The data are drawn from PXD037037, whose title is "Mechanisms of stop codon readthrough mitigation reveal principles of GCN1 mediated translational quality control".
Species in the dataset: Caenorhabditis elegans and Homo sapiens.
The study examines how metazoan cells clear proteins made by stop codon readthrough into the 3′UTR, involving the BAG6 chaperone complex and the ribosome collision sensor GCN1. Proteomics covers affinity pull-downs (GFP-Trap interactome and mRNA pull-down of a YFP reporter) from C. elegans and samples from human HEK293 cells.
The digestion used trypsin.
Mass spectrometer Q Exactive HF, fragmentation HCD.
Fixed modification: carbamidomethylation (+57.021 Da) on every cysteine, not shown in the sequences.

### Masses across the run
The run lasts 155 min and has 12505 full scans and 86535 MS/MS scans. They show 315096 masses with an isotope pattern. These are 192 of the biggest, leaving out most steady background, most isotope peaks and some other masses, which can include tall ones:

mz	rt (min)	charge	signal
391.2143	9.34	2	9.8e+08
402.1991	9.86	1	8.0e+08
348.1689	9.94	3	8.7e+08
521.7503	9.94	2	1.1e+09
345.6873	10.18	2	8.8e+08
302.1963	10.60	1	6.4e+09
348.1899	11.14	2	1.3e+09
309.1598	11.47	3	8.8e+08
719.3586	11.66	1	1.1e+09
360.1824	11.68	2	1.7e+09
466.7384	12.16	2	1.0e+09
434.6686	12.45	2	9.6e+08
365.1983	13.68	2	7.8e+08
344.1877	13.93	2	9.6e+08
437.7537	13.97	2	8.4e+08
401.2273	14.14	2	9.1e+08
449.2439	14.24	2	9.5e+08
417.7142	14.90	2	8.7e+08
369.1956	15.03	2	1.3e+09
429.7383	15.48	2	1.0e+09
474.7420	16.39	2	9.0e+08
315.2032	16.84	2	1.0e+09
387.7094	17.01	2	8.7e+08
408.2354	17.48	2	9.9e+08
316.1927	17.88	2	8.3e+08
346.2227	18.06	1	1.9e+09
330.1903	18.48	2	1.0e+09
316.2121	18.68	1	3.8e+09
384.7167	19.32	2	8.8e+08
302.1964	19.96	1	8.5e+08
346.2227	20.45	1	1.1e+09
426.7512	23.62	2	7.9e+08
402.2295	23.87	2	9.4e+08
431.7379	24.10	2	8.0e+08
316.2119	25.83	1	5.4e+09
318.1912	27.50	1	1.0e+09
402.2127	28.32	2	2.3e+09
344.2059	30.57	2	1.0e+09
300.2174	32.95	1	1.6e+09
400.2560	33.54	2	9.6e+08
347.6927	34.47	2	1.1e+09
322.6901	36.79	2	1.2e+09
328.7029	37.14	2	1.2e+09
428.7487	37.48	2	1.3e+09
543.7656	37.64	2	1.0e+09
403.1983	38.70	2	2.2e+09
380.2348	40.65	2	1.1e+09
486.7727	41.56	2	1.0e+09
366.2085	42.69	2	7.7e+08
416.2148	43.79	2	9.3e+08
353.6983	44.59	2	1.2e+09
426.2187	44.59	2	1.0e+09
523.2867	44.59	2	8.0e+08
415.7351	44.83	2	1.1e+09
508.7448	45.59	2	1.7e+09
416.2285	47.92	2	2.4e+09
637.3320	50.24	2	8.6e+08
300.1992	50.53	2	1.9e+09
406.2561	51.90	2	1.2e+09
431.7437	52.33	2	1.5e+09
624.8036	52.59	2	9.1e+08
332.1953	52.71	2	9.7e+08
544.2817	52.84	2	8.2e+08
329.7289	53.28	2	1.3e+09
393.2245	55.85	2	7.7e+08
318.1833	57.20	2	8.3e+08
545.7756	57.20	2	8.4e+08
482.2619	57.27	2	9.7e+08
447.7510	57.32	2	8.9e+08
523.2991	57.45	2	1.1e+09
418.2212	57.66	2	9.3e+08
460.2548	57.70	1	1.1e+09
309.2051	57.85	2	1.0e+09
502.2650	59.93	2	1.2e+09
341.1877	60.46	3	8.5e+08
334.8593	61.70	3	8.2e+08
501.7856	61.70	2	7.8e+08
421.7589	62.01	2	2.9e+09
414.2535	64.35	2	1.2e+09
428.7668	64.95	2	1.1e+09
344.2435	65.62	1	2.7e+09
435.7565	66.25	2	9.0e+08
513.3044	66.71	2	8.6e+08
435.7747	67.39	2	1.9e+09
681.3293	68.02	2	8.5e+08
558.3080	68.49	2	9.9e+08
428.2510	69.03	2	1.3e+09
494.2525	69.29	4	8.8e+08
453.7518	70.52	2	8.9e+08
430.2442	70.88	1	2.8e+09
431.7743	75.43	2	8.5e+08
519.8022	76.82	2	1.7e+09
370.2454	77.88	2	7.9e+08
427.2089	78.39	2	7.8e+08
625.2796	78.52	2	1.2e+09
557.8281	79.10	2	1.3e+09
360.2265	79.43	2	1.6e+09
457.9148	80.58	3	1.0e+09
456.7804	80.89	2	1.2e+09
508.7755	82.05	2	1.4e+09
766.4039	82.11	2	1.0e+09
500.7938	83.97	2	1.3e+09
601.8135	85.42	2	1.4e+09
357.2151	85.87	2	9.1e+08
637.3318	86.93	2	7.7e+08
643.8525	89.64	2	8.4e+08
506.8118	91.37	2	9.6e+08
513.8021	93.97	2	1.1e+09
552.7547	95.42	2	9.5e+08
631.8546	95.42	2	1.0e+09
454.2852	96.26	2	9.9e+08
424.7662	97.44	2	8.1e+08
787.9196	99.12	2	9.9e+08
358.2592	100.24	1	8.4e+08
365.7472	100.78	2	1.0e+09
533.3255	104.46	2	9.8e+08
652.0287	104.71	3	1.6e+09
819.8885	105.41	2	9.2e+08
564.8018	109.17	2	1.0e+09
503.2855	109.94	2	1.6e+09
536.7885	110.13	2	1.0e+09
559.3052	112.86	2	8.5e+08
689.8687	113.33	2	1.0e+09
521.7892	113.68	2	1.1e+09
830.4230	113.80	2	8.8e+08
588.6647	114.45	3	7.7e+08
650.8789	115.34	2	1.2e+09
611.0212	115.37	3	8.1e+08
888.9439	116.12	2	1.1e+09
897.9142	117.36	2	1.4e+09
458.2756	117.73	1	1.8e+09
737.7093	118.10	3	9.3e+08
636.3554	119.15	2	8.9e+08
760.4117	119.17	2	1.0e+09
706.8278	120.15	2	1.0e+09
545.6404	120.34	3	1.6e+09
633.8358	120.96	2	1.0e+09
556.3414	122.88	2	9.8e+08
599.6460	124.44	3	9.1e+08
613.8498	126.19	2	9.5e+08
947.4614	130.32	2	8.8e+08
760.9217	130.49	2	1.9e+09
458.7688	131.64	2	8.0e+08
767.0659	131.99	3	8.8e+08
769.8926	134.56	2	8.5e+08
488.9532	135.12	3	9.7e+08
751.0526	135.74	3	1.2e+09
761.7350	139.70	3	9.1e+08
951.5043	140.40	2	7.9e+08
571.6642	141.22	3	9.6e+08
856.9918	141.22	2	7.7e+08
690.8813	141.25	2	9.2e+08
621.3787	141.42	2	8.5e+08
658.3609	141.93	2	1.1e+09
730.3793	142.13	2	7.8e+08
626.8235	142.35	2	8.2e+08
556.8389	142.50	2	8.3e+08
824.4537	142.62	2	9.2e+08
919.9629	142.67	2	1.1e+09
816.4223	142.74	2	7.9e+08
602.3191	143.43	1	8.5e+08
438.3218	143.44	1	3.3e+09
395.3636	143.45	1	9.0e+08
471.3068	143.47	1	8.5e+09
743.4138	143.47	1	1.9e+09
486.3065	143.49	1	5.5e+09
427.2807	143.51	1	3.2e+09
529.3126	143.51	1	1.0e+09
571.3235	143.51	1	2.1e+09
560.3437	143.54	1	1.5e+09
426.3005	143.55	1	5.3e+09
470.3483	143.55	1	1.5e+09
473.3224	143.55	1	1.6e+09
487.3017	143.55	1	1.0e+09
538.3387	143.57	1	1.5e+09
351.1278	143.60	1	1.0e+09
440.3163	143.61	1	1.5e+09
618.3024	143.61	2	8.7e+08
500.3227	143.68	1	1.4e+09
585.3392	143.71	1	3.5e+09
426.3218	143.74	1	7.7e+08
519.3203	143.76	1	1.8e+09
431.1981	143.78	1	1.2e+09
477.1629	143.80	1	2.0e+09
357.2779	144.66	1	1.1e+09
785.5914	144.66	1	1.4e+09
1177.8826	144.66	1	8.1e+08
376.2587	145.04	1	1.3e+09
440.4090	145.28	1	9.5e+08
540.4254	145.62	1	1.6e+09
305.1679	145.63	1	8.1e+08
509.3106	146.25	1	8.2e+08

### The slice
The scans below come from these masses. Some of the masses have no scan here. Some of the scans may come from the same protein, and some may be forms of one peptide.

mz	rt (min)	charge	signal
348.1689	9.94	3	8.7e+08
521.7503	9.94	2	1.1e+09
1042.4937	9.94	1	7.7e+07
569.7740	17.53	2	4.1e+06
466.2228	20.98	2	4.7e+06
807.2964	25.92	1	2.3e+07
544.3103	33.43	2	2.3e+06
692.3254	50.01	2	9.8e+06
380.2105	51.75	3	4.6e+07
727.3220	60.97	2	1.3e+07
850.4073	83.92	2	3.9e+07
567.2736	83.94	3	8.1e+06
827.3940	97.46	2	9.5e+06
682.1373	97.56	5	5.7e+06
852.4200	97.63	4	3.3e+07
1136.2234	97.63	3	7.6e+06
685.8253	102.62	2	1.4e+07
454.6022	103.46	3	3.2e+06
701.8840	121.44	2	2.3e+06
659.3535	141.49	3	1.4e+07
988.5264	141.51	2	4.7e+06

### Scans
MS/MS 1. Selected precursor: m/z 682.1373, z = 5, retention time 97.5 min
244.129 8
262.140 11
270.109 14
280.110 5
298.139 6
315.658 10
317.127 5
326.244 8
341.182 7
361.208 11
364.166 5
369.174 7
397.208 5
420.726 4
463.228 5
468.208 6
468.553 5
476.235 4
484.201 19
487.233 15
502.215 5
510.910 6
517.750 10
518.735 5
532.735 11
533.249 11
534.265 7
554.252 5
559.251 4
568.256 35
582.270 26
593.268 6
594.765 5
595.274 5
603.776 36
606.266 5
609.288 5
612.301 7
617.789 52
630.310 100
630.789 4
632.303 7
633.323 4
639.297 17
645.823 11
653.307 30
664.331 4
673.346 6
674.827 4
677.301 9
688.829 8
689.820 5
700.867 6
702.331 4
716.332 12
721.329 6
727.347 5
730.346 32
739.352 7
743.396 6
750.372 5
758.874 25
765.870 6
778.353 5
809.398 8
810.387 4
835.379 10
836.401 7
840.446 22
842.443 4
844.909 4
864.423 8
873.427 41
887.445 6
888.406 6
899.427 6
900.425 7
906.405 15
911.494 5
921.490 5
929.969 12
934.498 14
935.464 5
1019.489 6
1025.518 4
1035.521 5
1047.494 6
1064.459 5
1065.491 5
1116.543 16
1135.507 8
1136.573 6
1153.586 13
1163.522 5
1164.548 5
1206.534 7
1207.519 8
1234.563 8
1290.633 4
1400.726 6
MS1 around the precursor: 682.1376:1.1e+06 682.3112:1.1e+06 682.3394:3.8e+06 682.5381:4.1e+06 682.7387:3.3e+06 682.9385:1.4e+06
Annotation:
m/z 262.14: y2
m/z 361.21: y3
m/z 476.24: y4
m/z 630.31: y6
m/z 315.66: y6++
m/z 743.40: y7
m/z 840.45: y8
m/z 420.73: y8++
m/z 1025.52: y10
m/z 1153.59: y12
m/z 1290.63: y13
m/z 645.82: y13++
m/z 758.87: y15++
m/z 809.40: y16++
m/z 844.91: y17++
m/z 873.43: y18++
m/z 929.97: y19++
m/z 397.21: b4
m/z 517.75: b10++
m/z 1163.52: b11
m/z 582.27: b11++
m/z 1234.56: b12
m/z 617.79: b12++
m/z 653.31: b13++
m/z 688.83: b14++
m/z 739.35: b15++
m/z 244.13: y2-H2O
m/z 612.30: y6-H2O
m/z 836.40: y17-NH3++
m/z 864.42: y18-H2O++
m/z 730.35: b15-H2O++
m/z 765.87: b16-H2O++
m/z 270.11: int PGD
m/z 298.14: int PEA
m/z 369.17: int PGDV
m/z 484.20: int PGDVD
m/z 534.27: int PEAVH
m/z 606.27: int PEHGAN
Proposed peptide: VPEAVHQGTDEAAATAIGATPEHGANAPLPGDVDK
Est. probability: 99%
From: Inorganic pyrophosphatase 1 (pyp-1, Q18680)

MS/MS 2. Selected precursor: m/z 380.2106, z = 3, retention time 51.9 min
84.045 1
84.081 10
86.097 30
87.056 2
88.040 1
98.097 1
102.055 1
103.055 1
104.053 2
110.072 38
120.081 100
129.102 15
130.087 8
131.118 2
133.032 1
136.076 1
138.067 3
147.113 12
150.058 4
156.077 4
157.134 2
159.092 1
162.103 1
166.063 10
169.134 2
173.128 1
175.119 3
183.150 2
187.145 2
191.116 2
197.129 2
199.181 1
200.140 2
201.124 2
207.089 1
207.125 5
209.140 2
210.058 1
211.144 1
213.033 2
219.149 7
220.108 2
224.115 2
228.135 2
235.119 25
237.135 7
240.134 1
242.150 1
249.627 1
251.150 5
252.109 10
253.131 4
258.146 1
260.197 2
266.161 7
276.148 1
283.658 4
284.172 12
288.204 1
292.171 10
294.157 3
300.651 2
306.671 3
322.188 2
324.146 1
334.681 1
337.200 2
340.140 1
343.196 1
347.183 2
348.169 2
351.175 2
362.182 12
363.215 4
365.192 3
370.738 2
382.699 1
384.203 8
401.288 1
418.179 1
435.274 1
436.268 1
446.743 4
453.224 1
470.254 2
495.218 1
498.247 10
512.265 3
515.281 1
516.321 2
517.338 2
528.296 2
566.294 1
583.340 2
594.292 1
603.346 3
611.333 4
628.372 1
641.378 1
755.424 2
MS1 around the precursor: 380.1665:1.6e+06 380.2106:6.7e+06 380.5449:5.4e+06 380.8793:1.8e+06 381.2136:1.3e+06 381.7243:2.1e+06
Annotation:
m/z 147.11: y1
m/z 284.17: y2
m/z 191.12: y3++
m/z 528.30: y4
m/z 641.38: y5
m/z 755.42: y6
m/z 446.74: y7++
m/z 384.20: b3
m/z 498.25: b4
m/z 249.63: b4++
m/z 611.33: b5
m/z 129.10: y1-H2O
m/z 130.09: y1-NH3
m/z 266.16: y2-H2O
m/z 363.22: y3-H2O
m/z 219.15: a2
m/z 470.25: a4
m/z 583.34: a5
m/z 200.14: int NI-CO
m/z 207.13: int PH-CO
m/z 209.14: int VH-CO
m/z 224.12: int HN-CO
m/z 228.14: int NI
m/z 235.12: int PH
m/z 237.14: int VH
m/z 252.11: int HN
m/z 351.18: int VHN
m/z 365.19: int HNI
m/z 512.27: int HNIF
m/z 84.08: immonium K-NH3
m/z 86.10: immonium L/I
m/z 87.06: immonium N
m/z 110.07: immonium H
m/z 120.08: immonium F
Proposed peptide: FVHNIFPHK
Est. probability: 99%
From: Inorganic pyrophosphatase 1 (pyp-1, Q18680)

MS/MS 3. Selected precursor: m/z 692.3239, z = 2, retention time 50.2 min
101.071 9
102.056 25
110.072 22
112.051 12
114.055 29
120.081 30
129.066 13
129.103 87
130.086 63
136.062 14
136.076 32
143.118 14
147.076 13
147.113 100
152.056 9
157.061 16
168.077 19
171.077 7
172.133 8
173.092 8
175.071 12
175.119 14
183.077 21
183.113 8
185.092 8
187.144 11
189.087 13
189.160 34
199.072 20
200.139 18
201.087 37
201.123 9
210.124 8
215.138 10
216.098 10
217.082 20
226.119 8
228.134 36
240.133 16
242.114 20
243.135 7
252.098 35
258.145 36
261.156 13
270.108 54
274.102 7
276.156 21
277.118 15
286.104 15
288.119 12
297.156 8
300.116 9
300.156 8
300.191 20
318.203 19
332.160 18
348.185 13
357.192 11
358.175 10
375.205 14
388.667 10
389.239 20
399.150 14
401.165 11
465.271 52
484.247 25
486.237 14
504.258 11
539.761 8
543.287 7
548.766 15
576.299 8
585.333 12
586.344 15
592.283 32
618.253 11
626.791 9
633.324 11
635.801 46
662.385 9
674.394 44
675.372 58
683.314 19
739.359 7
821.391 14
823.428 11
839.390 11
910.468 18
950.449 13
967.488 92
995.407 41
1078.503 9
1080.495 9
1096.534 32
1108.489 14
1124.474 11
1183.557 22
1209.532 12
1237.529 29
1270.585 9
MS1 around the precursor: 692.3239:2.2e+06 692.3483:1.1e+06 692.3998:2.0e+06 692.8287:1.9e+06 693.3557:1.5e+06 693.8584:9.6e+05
Annotation:
m/z 147.11: y1
m/z 276.16: y2
m/z 389.24: y3
m/z 504.26: y4
m/z 823.43: y6
m/z 910.47: y7
m/z 967.49: y8
m/z 484.25: y8++
m/z 1096.53: y9
m/z 548.77: y9++
m/z 1183.56: y10
m/z 592.28: y10++
m/z 1270.59: y11
m/z 635.80: y11++
m/z 114.06: b1
m/z 201.09: b2
m/z 288.12: b3
m/z 995.41: b9
m/z 1108.49: b10
m/z 1237.53: b11
m/z 129.10: y1-H2O
m/z 130.09: y1-NH3
m/z 258.15: y2-H2O
m/z 950.45: y8-NH3
m/z 1078.50: y9-H2O
m/z 539.76: y9-H2O++
m/z 626.79: y11-H2O++
m/z 183.08: b2-H2O
m/z 270.11: b3-H2O
m/z 399.15: b4-H2O
m/z 173.09: a2
m/z 1080.50: a10
m/z 1209.53: a11
m/z 683.31: prec-H2O++
m/z 147.08: int SS-CO
m/z 157.06: int SS-H2O
m/z 175.07: int SS
m/z 189.09: int SE-CO
m/z 199.07: int SE-H2O
m/z 215.14: int LE-CO
m/z 217.08: int SE
m/z 243.14: int LE
m/z 274.10: int SEG
m/z 102.06: immonium E
m/z 136.08: immonium Y
Proposed peptide: [Acetyl]-ASSEGSYRDLEK
Est. probability: 99%
From: Centromere/kinetochore protein zw10 homolog (czw-1, Q19642)

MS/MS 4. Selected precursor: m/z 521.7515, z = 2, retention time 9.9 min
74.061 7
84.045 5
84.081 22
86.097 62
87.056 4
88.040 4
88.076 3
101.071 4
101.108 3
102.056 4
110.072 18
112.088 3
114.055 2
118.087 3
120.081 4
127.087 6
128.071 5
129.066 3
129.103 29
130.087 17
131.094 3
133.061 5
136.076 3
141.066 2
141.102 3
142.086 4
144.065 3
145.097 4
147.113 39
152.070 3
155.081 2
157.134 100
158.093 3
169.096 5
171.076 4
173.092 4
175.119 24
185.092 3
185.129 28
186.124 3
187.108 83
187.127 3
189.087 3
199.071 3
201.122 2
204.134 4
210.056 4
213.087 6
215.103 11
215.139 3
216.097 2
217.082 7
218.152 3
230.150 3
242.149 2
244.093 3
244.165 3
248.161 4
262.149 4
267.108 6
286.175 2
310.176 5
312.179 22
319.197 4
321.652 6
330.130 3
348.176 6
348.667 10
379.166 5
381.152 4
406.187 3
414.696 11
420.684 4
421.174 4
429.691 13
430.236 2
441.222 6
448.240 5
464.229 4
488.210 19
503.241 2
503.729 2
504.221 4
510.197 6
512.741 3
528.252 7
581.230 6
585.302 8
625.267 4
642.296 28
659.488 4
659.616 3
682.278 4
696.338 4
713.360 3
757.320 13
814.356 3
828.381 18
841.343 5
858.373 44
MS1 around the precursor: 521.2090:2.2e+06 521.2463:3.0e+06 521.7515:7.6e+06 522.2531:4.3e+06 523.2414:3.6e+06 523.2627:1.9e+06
Annotation:
m/z 175.12: y1
m/z 312.18: y2
m/z 441.22: y3
m/z 528.25: y4
m/z 642.30: y5
m/z 321.65: y5++
m/z 757.32: y6
m/z 379.17: y6++
m/z 858.37: y7
m/z 429.69: y7++
m/z 185.13: b2
m/z 286.18: b3
m/z 158.09: y1-NH3
m/z 625.27: y5-NH3
m/z 841.34: y7-NH3
m/z 420.68: y7-H2O++
m/z 421.17: y7-NH3++
m/z 157.13: a2
m/z 512.74: prec-H2O++
m/z 189.09: int TD-CO
m/z 199.07: int TD-H2O
m/z 215.14: int IT
m/z 217.08: int TD
m/z 267.11: int EH
m/z 74.06: immonium T
m/z 84.05: immonium E-H2O
m/z 86.10: immonium L/I
m/z 87.06: immonium N
m/z 88.04: immonium D
m/z 102.06: immonium E
m/z 110.07: immonium H
m/z 112.09: immonium R-NH3
Proposed peptide: AITDNSEHR
Est. probability: 99%
From: Small ribosomal subunit protein uS10 (rps-20, Q8WQA8)

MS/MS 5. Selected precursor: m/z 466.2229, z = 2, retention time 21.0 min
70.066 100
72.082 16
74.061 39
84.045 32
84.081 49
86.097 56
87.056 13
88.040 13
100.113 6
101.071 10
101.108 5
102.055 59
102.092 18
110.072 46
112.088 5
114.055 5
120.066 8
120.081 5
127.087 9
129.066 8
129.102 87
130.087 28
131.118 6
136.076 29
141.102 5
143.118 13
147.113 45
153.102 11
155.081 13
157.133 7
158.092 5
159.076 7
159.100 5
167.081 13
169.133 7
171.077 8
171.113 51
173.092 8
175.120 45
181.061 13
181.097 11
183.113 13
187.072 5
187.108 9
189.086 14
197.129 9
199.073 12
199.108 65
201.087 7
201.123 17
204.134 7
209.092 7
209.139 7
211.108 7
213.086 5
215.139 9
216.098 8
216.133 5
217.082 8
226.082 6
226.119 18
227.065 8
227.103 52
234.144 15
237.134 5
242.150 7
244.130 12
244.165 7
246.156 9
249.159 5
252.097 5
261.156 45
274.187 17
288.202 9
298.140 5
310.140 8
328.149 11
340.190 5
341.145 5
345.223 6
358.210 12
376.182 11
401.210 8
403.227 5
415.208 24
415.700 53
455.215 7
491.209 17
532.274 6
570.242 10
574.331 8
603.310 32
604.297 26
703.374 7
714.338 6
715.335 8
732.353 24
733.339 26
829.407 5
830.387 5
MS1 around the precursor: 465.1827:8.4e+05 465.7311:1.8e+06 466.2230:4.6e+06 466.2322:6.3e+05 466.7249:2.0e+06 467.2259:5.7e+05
Annotation:
m/z 147.11: y1
m/z 261.16: y2
m/z 376.18: y3
m/z 491.21: y4
m/z 604.30: y5
m/z 733.34: y6
m/z 830.39: y7
m/z 415.70: y7++
m/z 199.11: b2
m/z 328.15: b3
m/z 129.10: y1-H2O
m/z 130.09: y1-NH3
m/z 244.13: y2-NH3
m/z 181.10: b2-H2O
m/z 310.14: b3-H2O
m/z 74.06: a1
m/z 171.11: a2
m/z 455.22: int PEID
m/z 570.24: int PEIDD
m/z 70.07: immonium P
m/z 84.05: immonium E-H2O
m/z 84.08: immonium K-NH3
m/z 86.10: immonium L/I
m/z 87.06: immonium N
m/z 88.04: immonium D
m/z 101.11: immonium K
m/z 102.06: immonium E
Proposed peptide: TPEIDDNK
Est. probability: 99%
From: EF-hand domain-containing protein (CELE_W09G12.7, O45198)

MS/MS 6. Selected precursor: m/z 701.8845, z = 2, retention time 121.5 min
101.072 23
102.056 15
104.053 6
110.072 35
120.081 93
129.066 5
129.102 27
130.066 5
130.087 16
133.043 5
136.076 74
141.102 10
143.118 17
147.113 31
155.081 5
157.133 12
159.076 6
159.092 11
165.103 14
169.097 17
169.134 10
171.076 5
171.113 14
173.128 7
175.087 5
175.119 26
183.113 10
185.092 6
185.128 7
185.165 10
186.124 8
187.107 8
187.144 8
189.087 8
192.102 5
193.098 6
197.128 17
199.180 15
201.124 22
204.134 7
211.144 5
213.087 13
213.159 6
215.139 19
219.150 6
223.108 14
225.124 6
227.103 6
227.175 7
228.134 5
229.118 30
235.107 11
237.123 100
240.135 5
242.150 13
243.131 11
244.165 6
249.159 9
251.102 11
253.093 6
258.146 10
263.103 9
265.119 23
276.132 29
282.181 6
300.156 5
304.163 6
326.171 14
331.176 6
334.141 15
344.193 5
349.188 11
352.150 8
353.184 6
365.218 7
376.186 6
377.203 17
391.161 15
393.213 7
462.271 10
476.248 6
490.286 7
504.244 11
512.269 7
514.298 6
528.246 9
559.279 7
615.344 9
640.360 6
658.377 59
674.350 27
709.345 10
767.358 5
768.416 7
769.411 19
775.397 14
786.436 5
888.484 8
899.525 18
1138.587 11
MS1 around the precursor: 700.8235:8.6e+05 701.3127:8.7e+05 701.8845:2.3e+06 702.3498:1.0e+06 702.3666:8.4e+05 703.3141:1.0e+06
Annotation:
m/z 147.11: y1
m/z 377.20: y3
m/z 490.29: y4
m/z 658.38: y6
m/z 786.44: y7
m/z 899.53: y8
m/z 514.30: y9++
m/z 229.12: b2
m/z 376.19: b3
m/z 504.24: b4
m/z 129.10: y1-H2O
m/z 130.09: y1-NH3
m/z 258.15: y2-H2O
m/z 640.36: y6-H2O
m/z 769.41: y7-NH3
m/z 201.12: a2
m/z 476.25: a4
m/z 282.18: int PAL
m/z 391.16: int DFQ
m/z 512.27: int PALTE
m/z 101.07: immonium Q
m/z 102.06: immonium E
m/z 120.08: immonium F
Proposed peptide: IDFQLQPALTEK
Est. probability: 99%
From: Intracellular phospholipase A1 (ipla-1, G5EEM9)

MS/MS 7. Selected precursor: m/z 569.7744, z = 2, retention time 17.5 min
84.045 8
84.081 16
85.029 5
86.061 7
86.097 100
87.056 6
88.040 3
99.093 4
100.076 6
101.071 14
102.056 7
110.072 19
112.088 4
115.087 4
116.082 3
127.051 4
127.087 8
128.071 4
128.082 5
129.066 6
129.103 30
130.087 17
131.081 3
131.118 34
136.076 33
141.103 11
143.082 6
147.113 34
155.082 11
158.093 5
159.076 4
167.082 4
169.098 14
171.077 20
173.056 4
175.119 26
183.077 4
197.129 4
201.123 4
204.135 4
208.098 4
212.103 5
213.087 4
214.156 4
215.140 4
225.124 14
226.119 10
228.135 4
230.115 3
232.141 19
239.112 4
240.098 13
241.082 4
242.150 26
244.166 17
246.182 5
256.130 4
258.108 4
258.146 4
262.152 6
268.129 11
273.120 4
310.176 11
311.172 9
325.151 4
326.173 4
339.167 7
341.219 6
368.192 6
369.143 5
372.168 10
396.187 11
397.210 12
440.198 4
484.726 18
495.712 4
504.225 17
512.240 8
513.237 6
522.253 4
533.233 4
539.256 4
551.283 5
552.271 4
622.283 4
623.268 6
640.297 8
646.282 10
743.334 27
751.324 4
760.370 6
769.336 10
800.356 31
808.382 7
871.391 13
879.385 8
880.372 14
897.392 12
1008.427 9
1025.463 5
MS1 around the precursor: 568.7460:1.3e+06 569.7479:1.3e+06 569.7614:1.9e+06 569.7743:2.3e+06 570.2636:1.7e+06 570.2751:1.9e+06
Annotation:
m/z 147.11: y1
m/z 310.18: y2
m/z 397.21: y3
m/z 512.24: y4
m/z 640.30: y5
m/z 769.34: y6
m/z 897.39: y7
m/z 1025.46: y8
m/z 513.24: y8++
m/z 242.15: b2
m/z 129.10: y1-H2O
m/z 130.09: y1-NH3
m/z 622.28: y5-H2O
m/z 623.27: y5-NH3
m/z 751.32: y6-H2O
m/z 879.39: y7-H2O
m/z 880.37: y7-NH3
m/z 440.20: y7-H2O++
m/z 1008.43: y8-NH3
m/z 504.23: y8-H2O++
m/z 225.12: b2-NH3
m/z 214.16: a2
m/z 84.05: immonium E-H2O
m/z 84.08: immonium K-NH3
m/z 86.10: immonium L/I
m/z 88.04: immonium D
m/z 101.07: immonium Q
m/z 102.06: immonium E
m/z 136.08: immonium Y
Proposed peptide: IQQEQDSYK
Est. probability: 99%
From: Transmembrane protein 199 (CELE_F09E5.11, Q19259)

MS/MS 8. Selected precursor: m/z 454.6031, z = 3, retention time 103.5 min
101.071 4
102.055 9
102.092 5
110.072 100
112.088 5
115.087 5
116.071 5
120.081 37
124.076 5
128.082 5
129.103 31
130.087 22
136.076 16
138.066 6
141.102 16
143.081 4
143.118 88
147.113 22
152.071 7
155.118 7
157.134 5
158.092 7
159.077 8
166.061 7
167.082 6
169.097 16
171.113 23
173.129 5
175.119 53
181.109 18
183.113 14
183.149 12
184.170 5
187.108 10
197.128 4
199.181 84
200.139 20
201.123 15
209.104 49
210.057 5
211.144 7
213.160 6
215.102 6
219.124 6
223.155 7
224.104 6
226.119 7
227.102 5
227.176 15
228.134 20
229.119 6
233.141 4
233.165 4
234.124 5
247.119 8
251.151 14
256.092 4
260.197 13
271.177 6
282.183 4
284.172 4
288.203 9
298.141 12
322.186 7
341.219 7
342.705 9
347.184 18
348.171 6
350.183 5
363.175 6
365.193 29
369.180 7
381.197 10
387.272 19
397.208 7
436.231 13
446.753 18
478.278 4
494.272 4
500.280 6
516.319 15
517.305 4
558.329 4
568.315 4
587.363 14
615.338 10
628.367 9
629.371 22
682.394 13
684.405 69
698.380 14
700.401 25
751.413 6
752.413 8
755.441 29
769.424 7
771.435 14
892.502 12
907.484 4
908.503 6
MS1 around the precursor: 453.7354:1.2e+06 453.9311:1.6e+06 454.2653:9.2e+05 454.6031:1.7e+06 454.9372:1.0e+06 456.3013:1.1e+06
Annotation:
m/z 175.12: y1
m/z 288.20: y2
m/z 387.27: y3
m/z 516.32: y4
m/z 684.41: y6
m/z 342.71: y6++
m/z 755.44: y7
m/z 908.50: y8
m/z 568.32: y10++
m/z 227.18: b2
m/z 341.22: b3
m/z 158.09: y1-NH3
m/z 271.18: y2-NH3
m/z 199.18: a2
m/z 298.14: int PAE
m/z 369.18: int APAE
m/z 397.21: int PAEV
m/z 494.27: int INLH[Oxidation]
m/z 102.06: immonium E
m/z 110.07: immonium H
m/z 112.09: immonium R-NH3
Proposed peptide: LINLH[Oxidation]APAEVLR
Est. probability: 30%
Lower-ranked matches: none of these (confidence 70%)
From: Small ribosomal subunit protein uS10 (rps-20, Q8WQA8), if the peptide is right

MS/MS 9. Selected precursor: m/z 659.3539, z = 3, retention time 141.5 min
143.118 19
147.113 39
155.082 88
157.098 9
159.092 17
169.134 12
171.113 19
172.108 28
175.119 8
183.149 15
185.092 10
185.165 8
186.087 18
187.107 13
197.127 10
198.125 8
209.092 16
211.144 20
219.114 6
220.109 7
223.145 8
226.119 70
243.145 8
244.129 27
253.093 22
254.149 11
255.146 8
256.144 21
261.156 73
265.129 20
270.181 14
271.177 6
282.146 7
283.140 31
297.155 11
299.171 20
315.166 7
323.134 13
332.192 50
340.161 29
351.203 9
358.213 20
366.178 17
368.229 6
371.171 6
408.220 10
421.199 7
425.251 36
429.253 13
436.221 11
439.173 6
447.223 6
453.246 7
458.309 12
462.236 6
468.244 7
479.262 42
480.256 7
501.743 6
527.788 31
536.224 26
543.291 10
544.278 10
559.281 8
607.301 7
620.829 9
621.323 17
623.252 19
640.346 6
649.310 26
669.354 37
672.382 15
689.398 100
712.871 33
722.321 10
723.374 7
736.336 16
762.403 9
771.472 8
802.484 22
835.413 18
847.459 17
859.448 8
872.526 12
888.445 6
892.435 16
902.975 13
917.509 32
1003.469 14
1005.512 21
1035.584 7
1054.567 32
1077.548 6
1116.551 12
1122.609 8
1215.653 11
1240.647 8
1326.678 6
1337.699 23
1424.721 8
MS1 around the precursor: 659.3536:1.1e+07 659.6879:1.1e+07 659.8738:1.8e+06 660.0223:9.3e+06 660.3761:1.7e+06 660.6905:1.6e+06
Annotation:
m/z 147.11: y1
m/z 261.16: y2
m/z 332.19: y3
m/z 479.26: y4
m/z 689.40: y6
m/z 802.48: y7
m/z 917.51: y8
m/z 1054.57: y9
m/z 527.79: y9++
m/z 1240.65: y10
m/z 620.83: y10++
m/z 1337.70: y11
m/z 669.35: y11++
m/z 1424.72: y12
m/z 712.87: y12++
m/z 762.40: y13++
m/z 847.46: y15++
m/z 640.35: y17+++
m/z 155.08: b2
m/z 283.14: b3
m/z 340.16: b4
m/z 453.25: b5
m/z 243.15: y2-H2O
m/z 244.13: y2-NH3
m/z 315.17: y3-NH3
m/z 462.24: y4-NH3
m/z 902.98: y16-NH3++
m/z 265.13: b3-H2O
m/z 323.13: b4-NH3
m/z 436.22: b5-NH3
m/z 255.15: a3
m/z 425.25: a5
m/z 143.12: int GI-CO
m/z 157.10: int SP-CO
m/z 171.11: int GI
m/z 183.15: int IP-CO
m/z 185.09: int SP
m/z 186.09: int QG
m/z 187.11: int VS
m/z 198.13: int PQ-CO
m/z 211.14: int IP
m/z 219.11: int FA
m/z 226.12: int PQ
m/z 253.09: int HD
m/z 270.18: int GIV
m/z 299.17: int QGI
m/z 358.21: int PLF
m/z 366.18: int HDI
m/z 371.17: int SPW
m/z 421.20: int PWH
m/z 429.25: int PLFA
m/z 439.17: int WHD
m/z 536.22: int PWHD
m/z 543.29: int PLFAN
m/z 649.31: int PWHDI
m/z 159.09: immonium W
Proposed peptide: GPQGIVSPWHDIPLFANK
Est. probability: 99%
From: Inorganic pyrophosphatase 1 (pyp-1, Q18680)

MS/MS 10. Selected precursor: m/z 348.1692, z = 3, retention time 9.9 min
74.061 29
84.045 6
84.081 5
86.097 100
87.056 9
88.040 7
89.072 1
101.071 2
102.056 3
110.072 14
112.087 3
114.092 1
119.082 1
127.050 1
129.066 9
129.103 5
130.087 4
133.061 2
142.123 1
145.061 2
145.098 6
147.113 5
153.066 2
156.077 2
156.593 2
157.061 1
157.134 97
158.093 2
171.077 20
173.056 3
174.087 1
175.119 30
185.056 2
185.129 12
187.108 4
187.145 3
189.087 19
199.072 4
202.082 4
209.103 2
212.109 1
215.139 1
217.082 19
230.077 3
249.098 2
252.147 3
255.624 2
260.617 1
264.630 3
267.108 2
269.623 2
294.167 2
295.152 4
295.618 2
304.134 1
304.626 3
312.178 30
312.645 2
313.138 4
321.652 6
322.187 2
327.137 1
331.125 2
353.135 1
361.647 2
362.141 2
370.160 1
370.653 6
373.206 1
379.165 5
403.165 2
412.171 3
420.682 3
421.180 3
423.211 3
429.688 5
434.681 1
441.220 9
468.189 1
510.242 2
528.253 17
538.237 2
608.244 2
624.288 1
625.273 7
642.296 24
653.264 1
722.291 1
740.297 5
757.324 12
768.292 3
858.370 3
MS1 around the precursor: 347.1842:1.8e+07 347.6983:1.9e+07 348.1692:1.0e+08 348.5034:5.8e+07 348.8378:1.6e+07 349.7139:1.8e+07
The same neutral mass as scan 4, in a different charge state and at about the same time. The peaks in common include that scan's y3, y4, y5, y5++, y6, y6++, y7 and y7++.
Annotation:
m/z 175.12: y1
m/z 312.18: y2
m/z 156.59: y2++
m/z 441.22: y3
m/z 528.25: y4
m/z 264.63: y4++
m/z 642.30: y5
m/z 321.65: y5++
m/z 757.32: y6
m/z 379.17: y6++
m/z 858.37: y7
m/z 429.69: y7++
m/z 185.13: b2
m/z 158.09: y1-NH3
m/z 294.17: y2-H2O
m/z 295.15: y2-NH3
m/z 423.21: y3-H2O
m/z 212.11: y3-H2O++
m/z 510.24: y4-H2O
m/z 255.62: y4-H2O++
m/z 624.29: y5-H2O
m/z 625.27: y5-NH3
m/z 312.65: y5-H2O++
m/z 313.14: y5-NH3++
m/z 740.30: y6-NH3
m/z 370.16: y6-H2O++
m/z 370.65: y6-NH3++
m/z 420.68: y7-H2O++
m/z 421.18: y7-NH3++
m/z 157.13: a2
m/z 174.09: int NS-CO
m/z 187.15: int IT-CO
m/z 189.09: int TD-CO
m/z 199.07: int TD-H2O
m/z 202.08: int NS
m/z 215.14: int IT
m/z 217.08: int TD
m/z 230.08: int DN
m/z 249.10: int EH-H2O
m/z 267.11: int EH
m/z 331.13: int TDN
m/z 74.06: immonium T
m/z 84.05: immonium E-H2O
m/z 86.10: immonium L/I
m/z 87.06: immonium N
m/z 88.04: immonium D
m/z 102.06: immonium E
m/z 110.07: immonium H
m/z 112.09: immonium R-NH3
Proposed peptide: AITDNSEHR
Est. probability: 99%
From: Small ribosomal subunit protein uS10 (rps-20, Q8WQA8)

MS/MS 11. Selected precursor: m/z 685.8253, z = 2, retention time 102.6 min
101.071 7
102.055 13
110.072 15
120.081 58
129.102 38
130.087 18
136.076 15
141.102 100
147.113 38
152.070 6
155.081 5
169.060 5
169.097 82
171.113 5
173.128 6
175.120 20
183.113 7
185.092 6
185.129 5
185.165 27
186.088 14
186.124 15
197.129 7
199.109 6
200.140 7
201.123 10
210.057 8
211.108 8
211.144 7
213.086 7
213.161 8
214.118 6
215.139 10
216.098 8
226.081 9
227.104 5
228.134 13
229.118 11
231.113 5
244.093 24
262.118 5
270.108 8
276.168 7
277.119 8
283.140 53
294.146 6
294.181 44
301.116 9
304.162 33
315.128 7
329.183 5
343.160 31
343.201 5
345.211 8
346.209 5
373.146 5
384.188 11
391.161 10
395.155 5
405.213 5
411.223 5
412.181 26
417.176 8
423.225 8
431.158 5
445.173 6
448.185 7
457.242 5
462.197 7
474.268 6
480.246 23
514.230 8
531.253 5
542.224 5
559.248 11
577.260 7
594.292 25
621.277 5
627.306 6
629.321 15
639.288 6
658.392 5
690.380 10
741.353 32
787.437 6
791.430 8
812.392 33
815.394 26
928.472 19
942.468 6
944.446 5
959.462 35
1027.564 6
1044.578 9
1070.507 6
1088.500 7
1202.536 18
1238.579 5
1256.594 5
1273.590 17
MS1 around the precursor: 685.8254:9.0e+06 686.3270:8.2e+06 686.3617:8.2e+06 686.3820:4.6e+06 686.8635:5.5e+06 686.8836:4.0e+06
Annotation:
m/z 147.11: y1
m/z 294.18: y2
m/z 423.23: y3
m/z 480.25: y4
m/z 594.29: y5
m/z 741.35: y6
m/z 812.39: y7
m/z 959.46: y8
m/z 1088.50: y9
m/z 1202.54: y10
m/z 1273.59: y11
m/z 169.10: b2
m/z 283.14: b3
m/z 412.18: b4
m/z 559.25: b5
m/z 129.10: y1-H2O
m/z 130.09: y1-NH3
m/z 276.17: y2-H2O
m/z 405.21: y3-H2O
m/z 577.26: y5-NH3
m/z 1070.51: y9-H2O
m/z 395.16: b4-NH3
m/z 542.22: b5-NH3
m/z 141.10: a2
m/z 384.19: a4
m/z 531.25: a5
m/z 186.09: int AN
m/z 216.10: int NE-CO
m/z 226.08: int NE-H2O
m/z 244.09: int NE
m/z 262.12: int FN
m/z 277.12: int EF
m/z 301.12: int NGE
m/z 315.13: int ANE
m/z 391.16: int NEF
m/z 448.19: int FNGE
m/z 462.20: int ANEF
m/z 102.06: immonium E
m/z 120.08: immonium F
Proposed peptide: PANEFAFNGEFK
Est. probability: 99%
From: Inorganic pyrophosphatase 1 (pyp-1, Q18680)

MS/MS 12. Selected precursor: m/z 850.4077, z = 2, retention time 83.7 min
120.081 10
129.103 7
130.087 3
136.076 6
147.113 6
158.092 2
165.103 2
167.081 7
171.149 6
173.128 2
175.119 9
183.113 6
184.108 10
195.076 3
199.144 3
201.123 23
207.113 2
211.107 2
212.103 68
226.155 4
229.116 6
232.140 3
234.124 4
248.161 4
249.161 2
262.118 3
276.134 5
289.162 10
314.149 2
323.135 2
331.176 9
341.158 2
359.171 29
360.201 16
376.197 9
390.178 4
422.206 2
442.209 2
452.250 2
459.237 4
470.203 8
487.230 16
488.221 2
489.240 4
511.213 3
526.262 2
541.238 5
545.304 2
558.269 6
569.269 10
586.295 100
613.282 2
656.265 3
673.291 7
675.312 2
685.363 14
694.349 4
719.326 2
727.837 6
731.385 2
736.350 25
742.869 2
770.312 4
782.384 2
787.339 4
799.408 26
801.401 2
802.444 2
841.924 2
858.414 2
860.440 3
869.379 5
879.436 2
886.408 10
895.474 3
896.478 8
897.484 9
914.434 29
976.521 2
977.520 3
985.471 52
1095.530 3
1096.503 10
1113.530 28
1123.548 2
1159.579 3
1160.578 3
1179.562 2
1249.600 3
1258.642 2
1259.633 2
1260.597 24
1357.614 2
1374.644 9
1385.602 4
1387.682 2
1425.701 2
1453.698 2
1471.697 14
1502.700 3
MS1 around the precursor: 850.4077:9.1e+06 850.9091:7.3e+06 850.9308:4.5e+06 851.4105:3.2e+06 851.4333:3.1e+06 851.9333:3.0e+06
Annotation:
m/z 175.12: y1
m/z 232.14: y2
m/z 289.16: y3
m/z 360.20: y4
m/z 489.24: y5
m/z 586.30: y6
m/z 685.36: y7
m/z 799.41: y8
m/z 914.43: y9
m/z 985.47: y10
m/z 1113.53: y11
m/z 1260.60: y12
m/z 1374.64: y13
m/z 1471.70: y14
m/z 736.35: y14++
m/z 229.12: b2
m/z 158.09: y1-NH3
m/z 782.38: y8-NH3
m/z 1357.61: y13-NH3
m/z 727.84: y14-NH3++
m/z 211.11: b2-H2O
m/z 422.21: b4-H2O
m/z 569.27: b5-H2O
m/z 1096.50: b10-H2O
m/z 201.12: a2
m/z 184.11: int PN-CO
m/z 212.10: int PN
m/z 234.12: int NF-CO
m/z 262.12: int NF
m/z 276.13: int FQ
m/z 359.17: int PNF
m/z 390.18: int NFQ
m/z 487.23: int PNFQ
m/z 558.27: int PNFQA
m/z 673.29: int PNFQAD
m/z 120.08: immonium F
Proposed peptide: EVPNFQADNVPEAGGR
Est. probability: 99%
From: Neuropeptide-Like Protein (nlp-39, O17707)
Looks chimeric with: VVDYTGDRTIEGFTK (2+, m/z 850.93): y1 147.11, b2 199.14, y2 248.16, y4 452.25, b11 1249.60, y12 1387.68, b13 1453.70

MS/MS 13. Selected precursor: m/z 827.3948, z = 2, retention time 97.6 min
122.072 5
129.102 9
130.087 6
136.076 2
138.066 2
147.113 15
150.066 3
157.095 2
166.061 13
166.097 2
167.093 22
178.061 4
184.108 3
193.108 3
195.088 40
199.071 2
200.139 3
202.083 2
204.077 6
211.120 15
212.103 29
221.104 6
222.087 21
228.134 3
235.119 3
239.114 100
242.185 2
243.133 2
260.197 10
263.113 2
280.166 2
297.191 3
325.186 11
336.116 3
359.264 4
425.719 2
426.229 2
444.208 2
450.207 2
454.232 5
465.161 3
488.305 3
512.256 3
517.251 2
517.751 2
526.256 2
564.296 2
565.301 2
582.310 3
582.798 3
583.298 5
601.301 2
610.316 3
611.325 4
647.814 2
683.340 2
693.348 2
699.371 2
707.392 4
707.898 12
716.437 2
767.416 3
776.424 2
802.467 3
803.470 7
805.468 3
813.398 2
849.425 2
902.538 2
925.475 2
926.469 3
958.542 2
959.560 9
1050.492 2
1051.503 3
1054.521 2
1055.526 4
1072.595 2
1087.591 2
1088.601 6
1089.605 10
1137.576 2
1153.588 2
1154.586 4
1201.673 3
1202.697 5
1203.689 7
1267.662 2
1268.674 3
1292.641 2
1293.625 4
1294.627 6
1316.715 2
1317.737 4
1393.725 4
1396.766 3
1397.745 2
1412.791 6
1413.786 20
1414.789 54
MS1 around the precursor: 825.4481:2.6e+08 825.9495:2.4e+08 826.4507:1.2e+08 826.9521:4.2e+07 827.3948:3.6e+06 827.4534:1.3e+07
Annotation: none made
Proposed peptide: no peptide assigned

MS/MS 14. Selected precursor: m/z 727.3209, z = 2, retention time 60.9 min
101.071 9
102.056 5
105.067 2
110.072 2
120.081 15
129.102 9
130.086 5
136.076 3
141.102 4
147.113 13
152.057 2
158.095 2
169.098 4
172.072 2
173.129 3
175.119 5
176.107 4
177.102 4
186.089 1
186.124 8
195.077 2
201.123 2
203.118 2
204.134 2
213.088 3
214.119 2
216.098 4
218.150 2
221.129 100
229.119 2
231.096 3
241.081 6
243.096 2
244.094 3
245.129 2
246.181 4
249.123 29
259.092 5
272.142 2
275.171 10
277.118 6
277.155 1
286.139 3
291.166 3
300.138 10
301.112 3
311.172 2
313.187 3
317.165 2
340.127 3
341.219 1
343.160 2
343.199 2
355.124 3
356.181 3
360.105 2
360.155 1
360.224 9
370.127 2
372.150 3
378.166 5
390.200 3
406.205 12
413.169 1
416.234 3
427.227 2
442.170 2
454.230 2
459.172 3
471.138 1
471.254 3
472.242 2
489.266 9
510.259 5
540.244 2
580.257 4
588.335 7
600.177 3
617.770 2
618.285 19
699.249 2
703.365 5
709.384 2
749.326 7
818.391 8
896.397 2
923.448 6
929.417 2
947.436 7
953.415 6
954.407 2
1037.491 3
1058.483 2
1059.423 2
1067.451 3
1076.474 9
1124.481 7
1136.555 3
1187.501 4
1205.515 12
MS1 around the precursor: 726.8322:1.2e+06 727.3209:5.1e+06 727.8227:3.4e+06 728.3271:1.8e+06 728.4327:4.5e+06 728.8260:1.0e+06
Annotation:
m/z 147.11: y1
m/z 246.18: y2
m/z 360.22: y3
m/z 489.27: y4
m/z 588.34: y5
m/z 703.37: y6
m/z 818.39: y7
m/z 947.44: y8
m/z 1076.47: y9
m/z 1205.52: y10
m/z 249.12: b2
m/z 378.17: b3
m/z 129.10: y1-H2O
m/z 130.09: y1-NH3
m/z 343.20: y3-NH3
m/z 471.25: y4-H2O
m/z 472.24: y4-NH3
m/z 929.42: y8-H2O
m/z 1187.50: y10-H2O
m/z 360.16: b3-H2O
m/z 221.13: a2
m/z 186.12: int NV-CO
m/z 201.12: int VE-CO
m/z 214.12: int NV
m/z 216.10: int EN-CO
m/z 229.12: int VE
m/z 231.10: int EE-CO
m/z 241.08: int EE-H2O
m/z 244.09: int EN
m/z 259.09: int EE
m/z 277.12: int FE
m/z 343.16: int VEN
m/z 360.11: int EDD
m/z 459.17: int EDDV
m/z 102.06: immonium E
m/z 120.08: immonium F
Proposed peptide: TFEEEDDVENVK
Est. probability: 99%
From: EF-hand domain-containing protein (CELE_W09G12.7, O45198)

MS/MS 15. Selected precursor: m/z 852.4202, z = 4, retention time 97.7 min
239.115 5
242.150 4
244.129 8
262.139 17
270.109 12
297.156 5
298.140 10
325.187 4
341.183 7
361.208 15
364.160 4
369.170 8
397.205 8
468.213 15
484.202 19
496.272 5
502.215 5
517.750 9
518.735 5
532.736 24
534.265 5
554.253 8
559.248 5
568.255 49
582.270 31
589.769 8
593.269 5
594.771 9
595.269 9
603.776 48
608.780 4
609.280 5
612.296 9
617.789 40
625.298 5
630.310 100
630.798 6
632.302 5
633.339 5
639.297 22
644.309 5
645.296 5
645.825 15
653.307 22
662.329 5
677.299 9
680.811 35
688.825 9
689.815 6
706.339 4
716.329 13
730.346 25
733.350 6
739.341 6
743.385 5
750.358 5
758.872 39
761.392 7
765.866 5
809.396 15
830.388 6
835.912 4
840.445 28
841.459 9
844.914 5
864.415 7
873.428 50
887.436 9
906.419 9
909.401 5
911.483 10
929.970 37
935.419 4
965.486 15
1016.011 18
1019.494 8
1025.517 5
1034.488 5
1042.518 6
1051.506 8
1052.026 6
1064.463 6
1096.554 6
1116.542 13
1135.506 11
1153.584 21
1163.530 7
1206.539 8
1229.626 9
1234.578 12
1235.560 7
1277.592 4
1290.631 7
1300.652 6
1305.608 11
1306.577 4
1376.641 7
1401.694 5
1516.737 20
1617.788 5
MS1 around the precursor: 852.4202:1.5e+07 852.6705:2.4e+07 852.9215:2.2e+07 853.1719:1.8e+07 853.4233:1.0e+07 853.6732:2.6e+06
The same neutral mass as scan 1, at another charge and at about the same time. Shared peaks include scan 1's y12, y13, y13++, y15++, y16++, y17++, y18++ and y19++.
Annotation:
m/z 262.14: y2
m/z 361.21: y3
m/z 630.31: y6
m/z 743.39: y7
m/z 840.45: y8
m/z 911.48: y9
m/z 1025.52: y10
m/z 1096.55: y11
m/z 1153.58: y12
m/z 1290.63: y13
m/z 645.83: y13++
m/z 1516.74: y15
m/z 758.87: y15++
m/z 1617.79: y16
m/z 809.40: y16++
m/z 844.91: y17++
m/z 873.43: y18++
m/z 929.97: y19++
m/z 965.49: y20++
m/z 1016.01: y21++
m/z 397.21: b4
m/z 496.27: b5
m/z 633.34: b6
m/z 761.39: b7
m/z 1034.49: b10
m/z 517.75: b10++
m/z 1163.53: b11
m/z 582.27: b11++
m/z 1234.58: b12
m/z 617.79: b12++
m/z 1305.61: b13
m/z 653.31: b13++
m/z 1376.64: b14
m/z 688.83: b14++
m/z 244.13: y2-H2O
m/z 612.30: y6-H2O
m/z 750.36: y15-NH3++
m/z 835.91: y17-H2O++
m/z 864.42: y18-H2O++
m/z 1042.52: y22-H2O++
m/z 608.78: b12-H2O++
m/z 609.28: b12-NH3++
m/z 730.35: b15-H2O++
m/z 765.87: b16-H2O++
m/z 242.15: int AIG
m/z 270.11: int PGD
m/z 298.14: int PEA
m/z 364.16: int PEH
m/z 484.20: int PGDVD
m/z 534.27: int PEAVH
m/z 662.33: int PEAVHQ
Proposed peptide: VPEAVHQGTDEAAATAIGATPEHGANAPLPGDVDK
Est. probability: 99%
From: Inorganic pyrophosphatase 1 (pyp-1, Q18680)

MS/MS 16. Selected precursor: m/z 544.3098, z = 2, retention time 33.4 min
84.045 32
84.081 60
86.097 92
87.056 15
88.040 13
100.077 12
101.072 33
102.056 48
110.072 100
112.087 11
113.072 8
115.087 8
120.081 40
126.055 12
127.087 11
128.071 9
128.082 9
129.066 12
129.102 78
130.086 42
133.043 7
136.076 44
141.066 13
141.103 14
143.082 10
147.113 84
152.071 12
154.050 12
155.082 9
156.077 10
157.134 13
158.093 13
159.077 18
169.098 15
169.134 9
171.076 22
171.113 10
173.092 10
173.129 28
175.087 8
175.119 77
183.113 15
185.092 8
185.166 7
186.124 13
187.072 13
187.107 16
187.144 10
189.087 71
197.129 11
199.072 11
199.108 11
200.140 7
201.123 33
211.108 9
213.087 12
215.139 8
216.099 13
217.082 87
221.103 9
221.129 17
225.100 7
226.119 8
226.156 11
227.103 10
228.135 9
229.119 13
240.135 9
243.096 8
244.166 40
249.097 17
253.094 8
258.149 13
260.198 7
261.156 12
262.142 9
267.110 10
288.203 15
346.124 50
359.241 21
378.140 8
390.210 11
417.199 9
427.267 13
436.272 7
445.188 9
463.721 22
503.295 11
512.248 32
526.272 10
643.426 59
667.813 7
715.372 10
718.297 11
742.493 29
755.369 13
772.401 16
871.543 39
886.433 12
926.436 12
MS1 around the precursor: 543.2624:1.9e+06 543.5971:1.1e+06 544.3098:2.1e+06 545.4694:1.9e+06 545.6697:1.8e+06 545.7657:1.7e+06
Annotation:
m/z 147.11: y1
m/z 643.43: y6
m/z 742.49: y7
m/z 871.54: y8
m/z 436.27: y8++
m/z 217.08: b2
m/z 346.12: b3
m/z 445.19: b4
m/z 129.10: y1-H2O
m/z 130.09: y1-NH3
m/z 186.12: y2-H2O
m/z 187.11: y2-NH3
m/z 427.27: y8-H2O++
m/z 199.07: b2-H2O
m/z 189.09: a2
m/z 417.20: a4
m/z 228.14: int GLG
m/z 84.05: immonium E-H2O
m/z 84.08: immonium K-NH3
m/z 86.10: immonium L/I
m/z 102.06: immonium E
m/z 112.09: immonium R-NH3
Proposed peptide: SEEVLRGLGK
Est. probability: 50%
Lower-ranked matches: none of these (confidence 50%)
From: Midasin (MDN1, Q9NU22, Homo sapiens), if the peptide is right

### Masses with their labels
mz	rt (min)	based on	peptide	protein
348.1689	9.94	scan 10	AITDNSEHR	rps-20
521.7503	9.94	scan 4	AITDNSEHR	rps-20
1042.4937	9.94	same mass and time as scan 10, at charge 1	AITDNSEHR	rps-20
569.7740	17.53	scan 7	IQQEQDSYK	Transmembrane protein 199 (Q19259)
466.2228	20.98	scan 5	TPEIDDNK	EF-hand domain-containing protein (O45198)
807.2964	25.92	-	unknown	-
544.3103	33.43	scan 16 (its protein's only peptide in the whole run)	SEEVLRGLGK (only a guess)	MDN1, if the peptide is right (rests on one peptide)
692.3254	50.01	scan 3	[Acetyl]-ASSEGSYRDLEK	czw-1
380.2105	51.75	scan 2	FVHNIFPHK	pyp-1
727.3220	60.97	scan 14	TFEEEDDVENVK	EF-hand domain-containing protein (O45198)
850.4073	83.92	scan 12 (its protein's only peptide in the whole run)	EVPNFQADNVPEAGGR	nlp-39 (rests on one peptide)
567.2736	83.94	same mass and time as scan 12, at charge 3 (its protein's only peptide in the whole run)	EVPNFQADNVPEAGGR	nlp-39 (rests on one peptide)
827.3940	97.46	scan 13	unknown	-
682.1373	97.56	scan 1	VPEAVHQGTDEAAATAIGATPEHGANAPLPGDVDK	pyp-1
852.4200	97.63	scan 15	VPEAVHQGTDEAAATAIGATPEHGANAPLPGDVDK	pyp-1
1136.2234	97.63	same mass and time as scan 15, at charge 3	VPEAVHQGTDEAAATAIGATPEHGANAPLPGDVDK	pyp-1
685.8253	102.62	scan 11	PANEFAFNGEFK	pyp-1
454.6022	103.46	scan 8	LINLH[Oxidation]APAEVLR (only a guess)	rps-20, if the peptide is right
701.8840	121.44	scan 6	IDFQLQPALTEK	ipla-1
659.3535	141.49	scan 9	GPQGIVSPWHDIPLFANK	pyp-1
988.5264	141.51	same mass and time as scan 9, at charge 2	GPQGIVSPWHDIPLFANK	pyp-1

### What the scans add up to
- Scans 1, 2, 9, 11 and 15: 4 peptides of Inorganic pyrophosphatase 1 (pyp-1, Q18680). These scans cover residues 165-182, 223-231, 343-354 and 387-421 of its 427 residues.
- Scans 5 and 14: 2 peptides of EF-hand domain-containing protein (CELE_W09G12.7, O45198). These scans cover residues 95-106 and 353-360 of its 433 residues.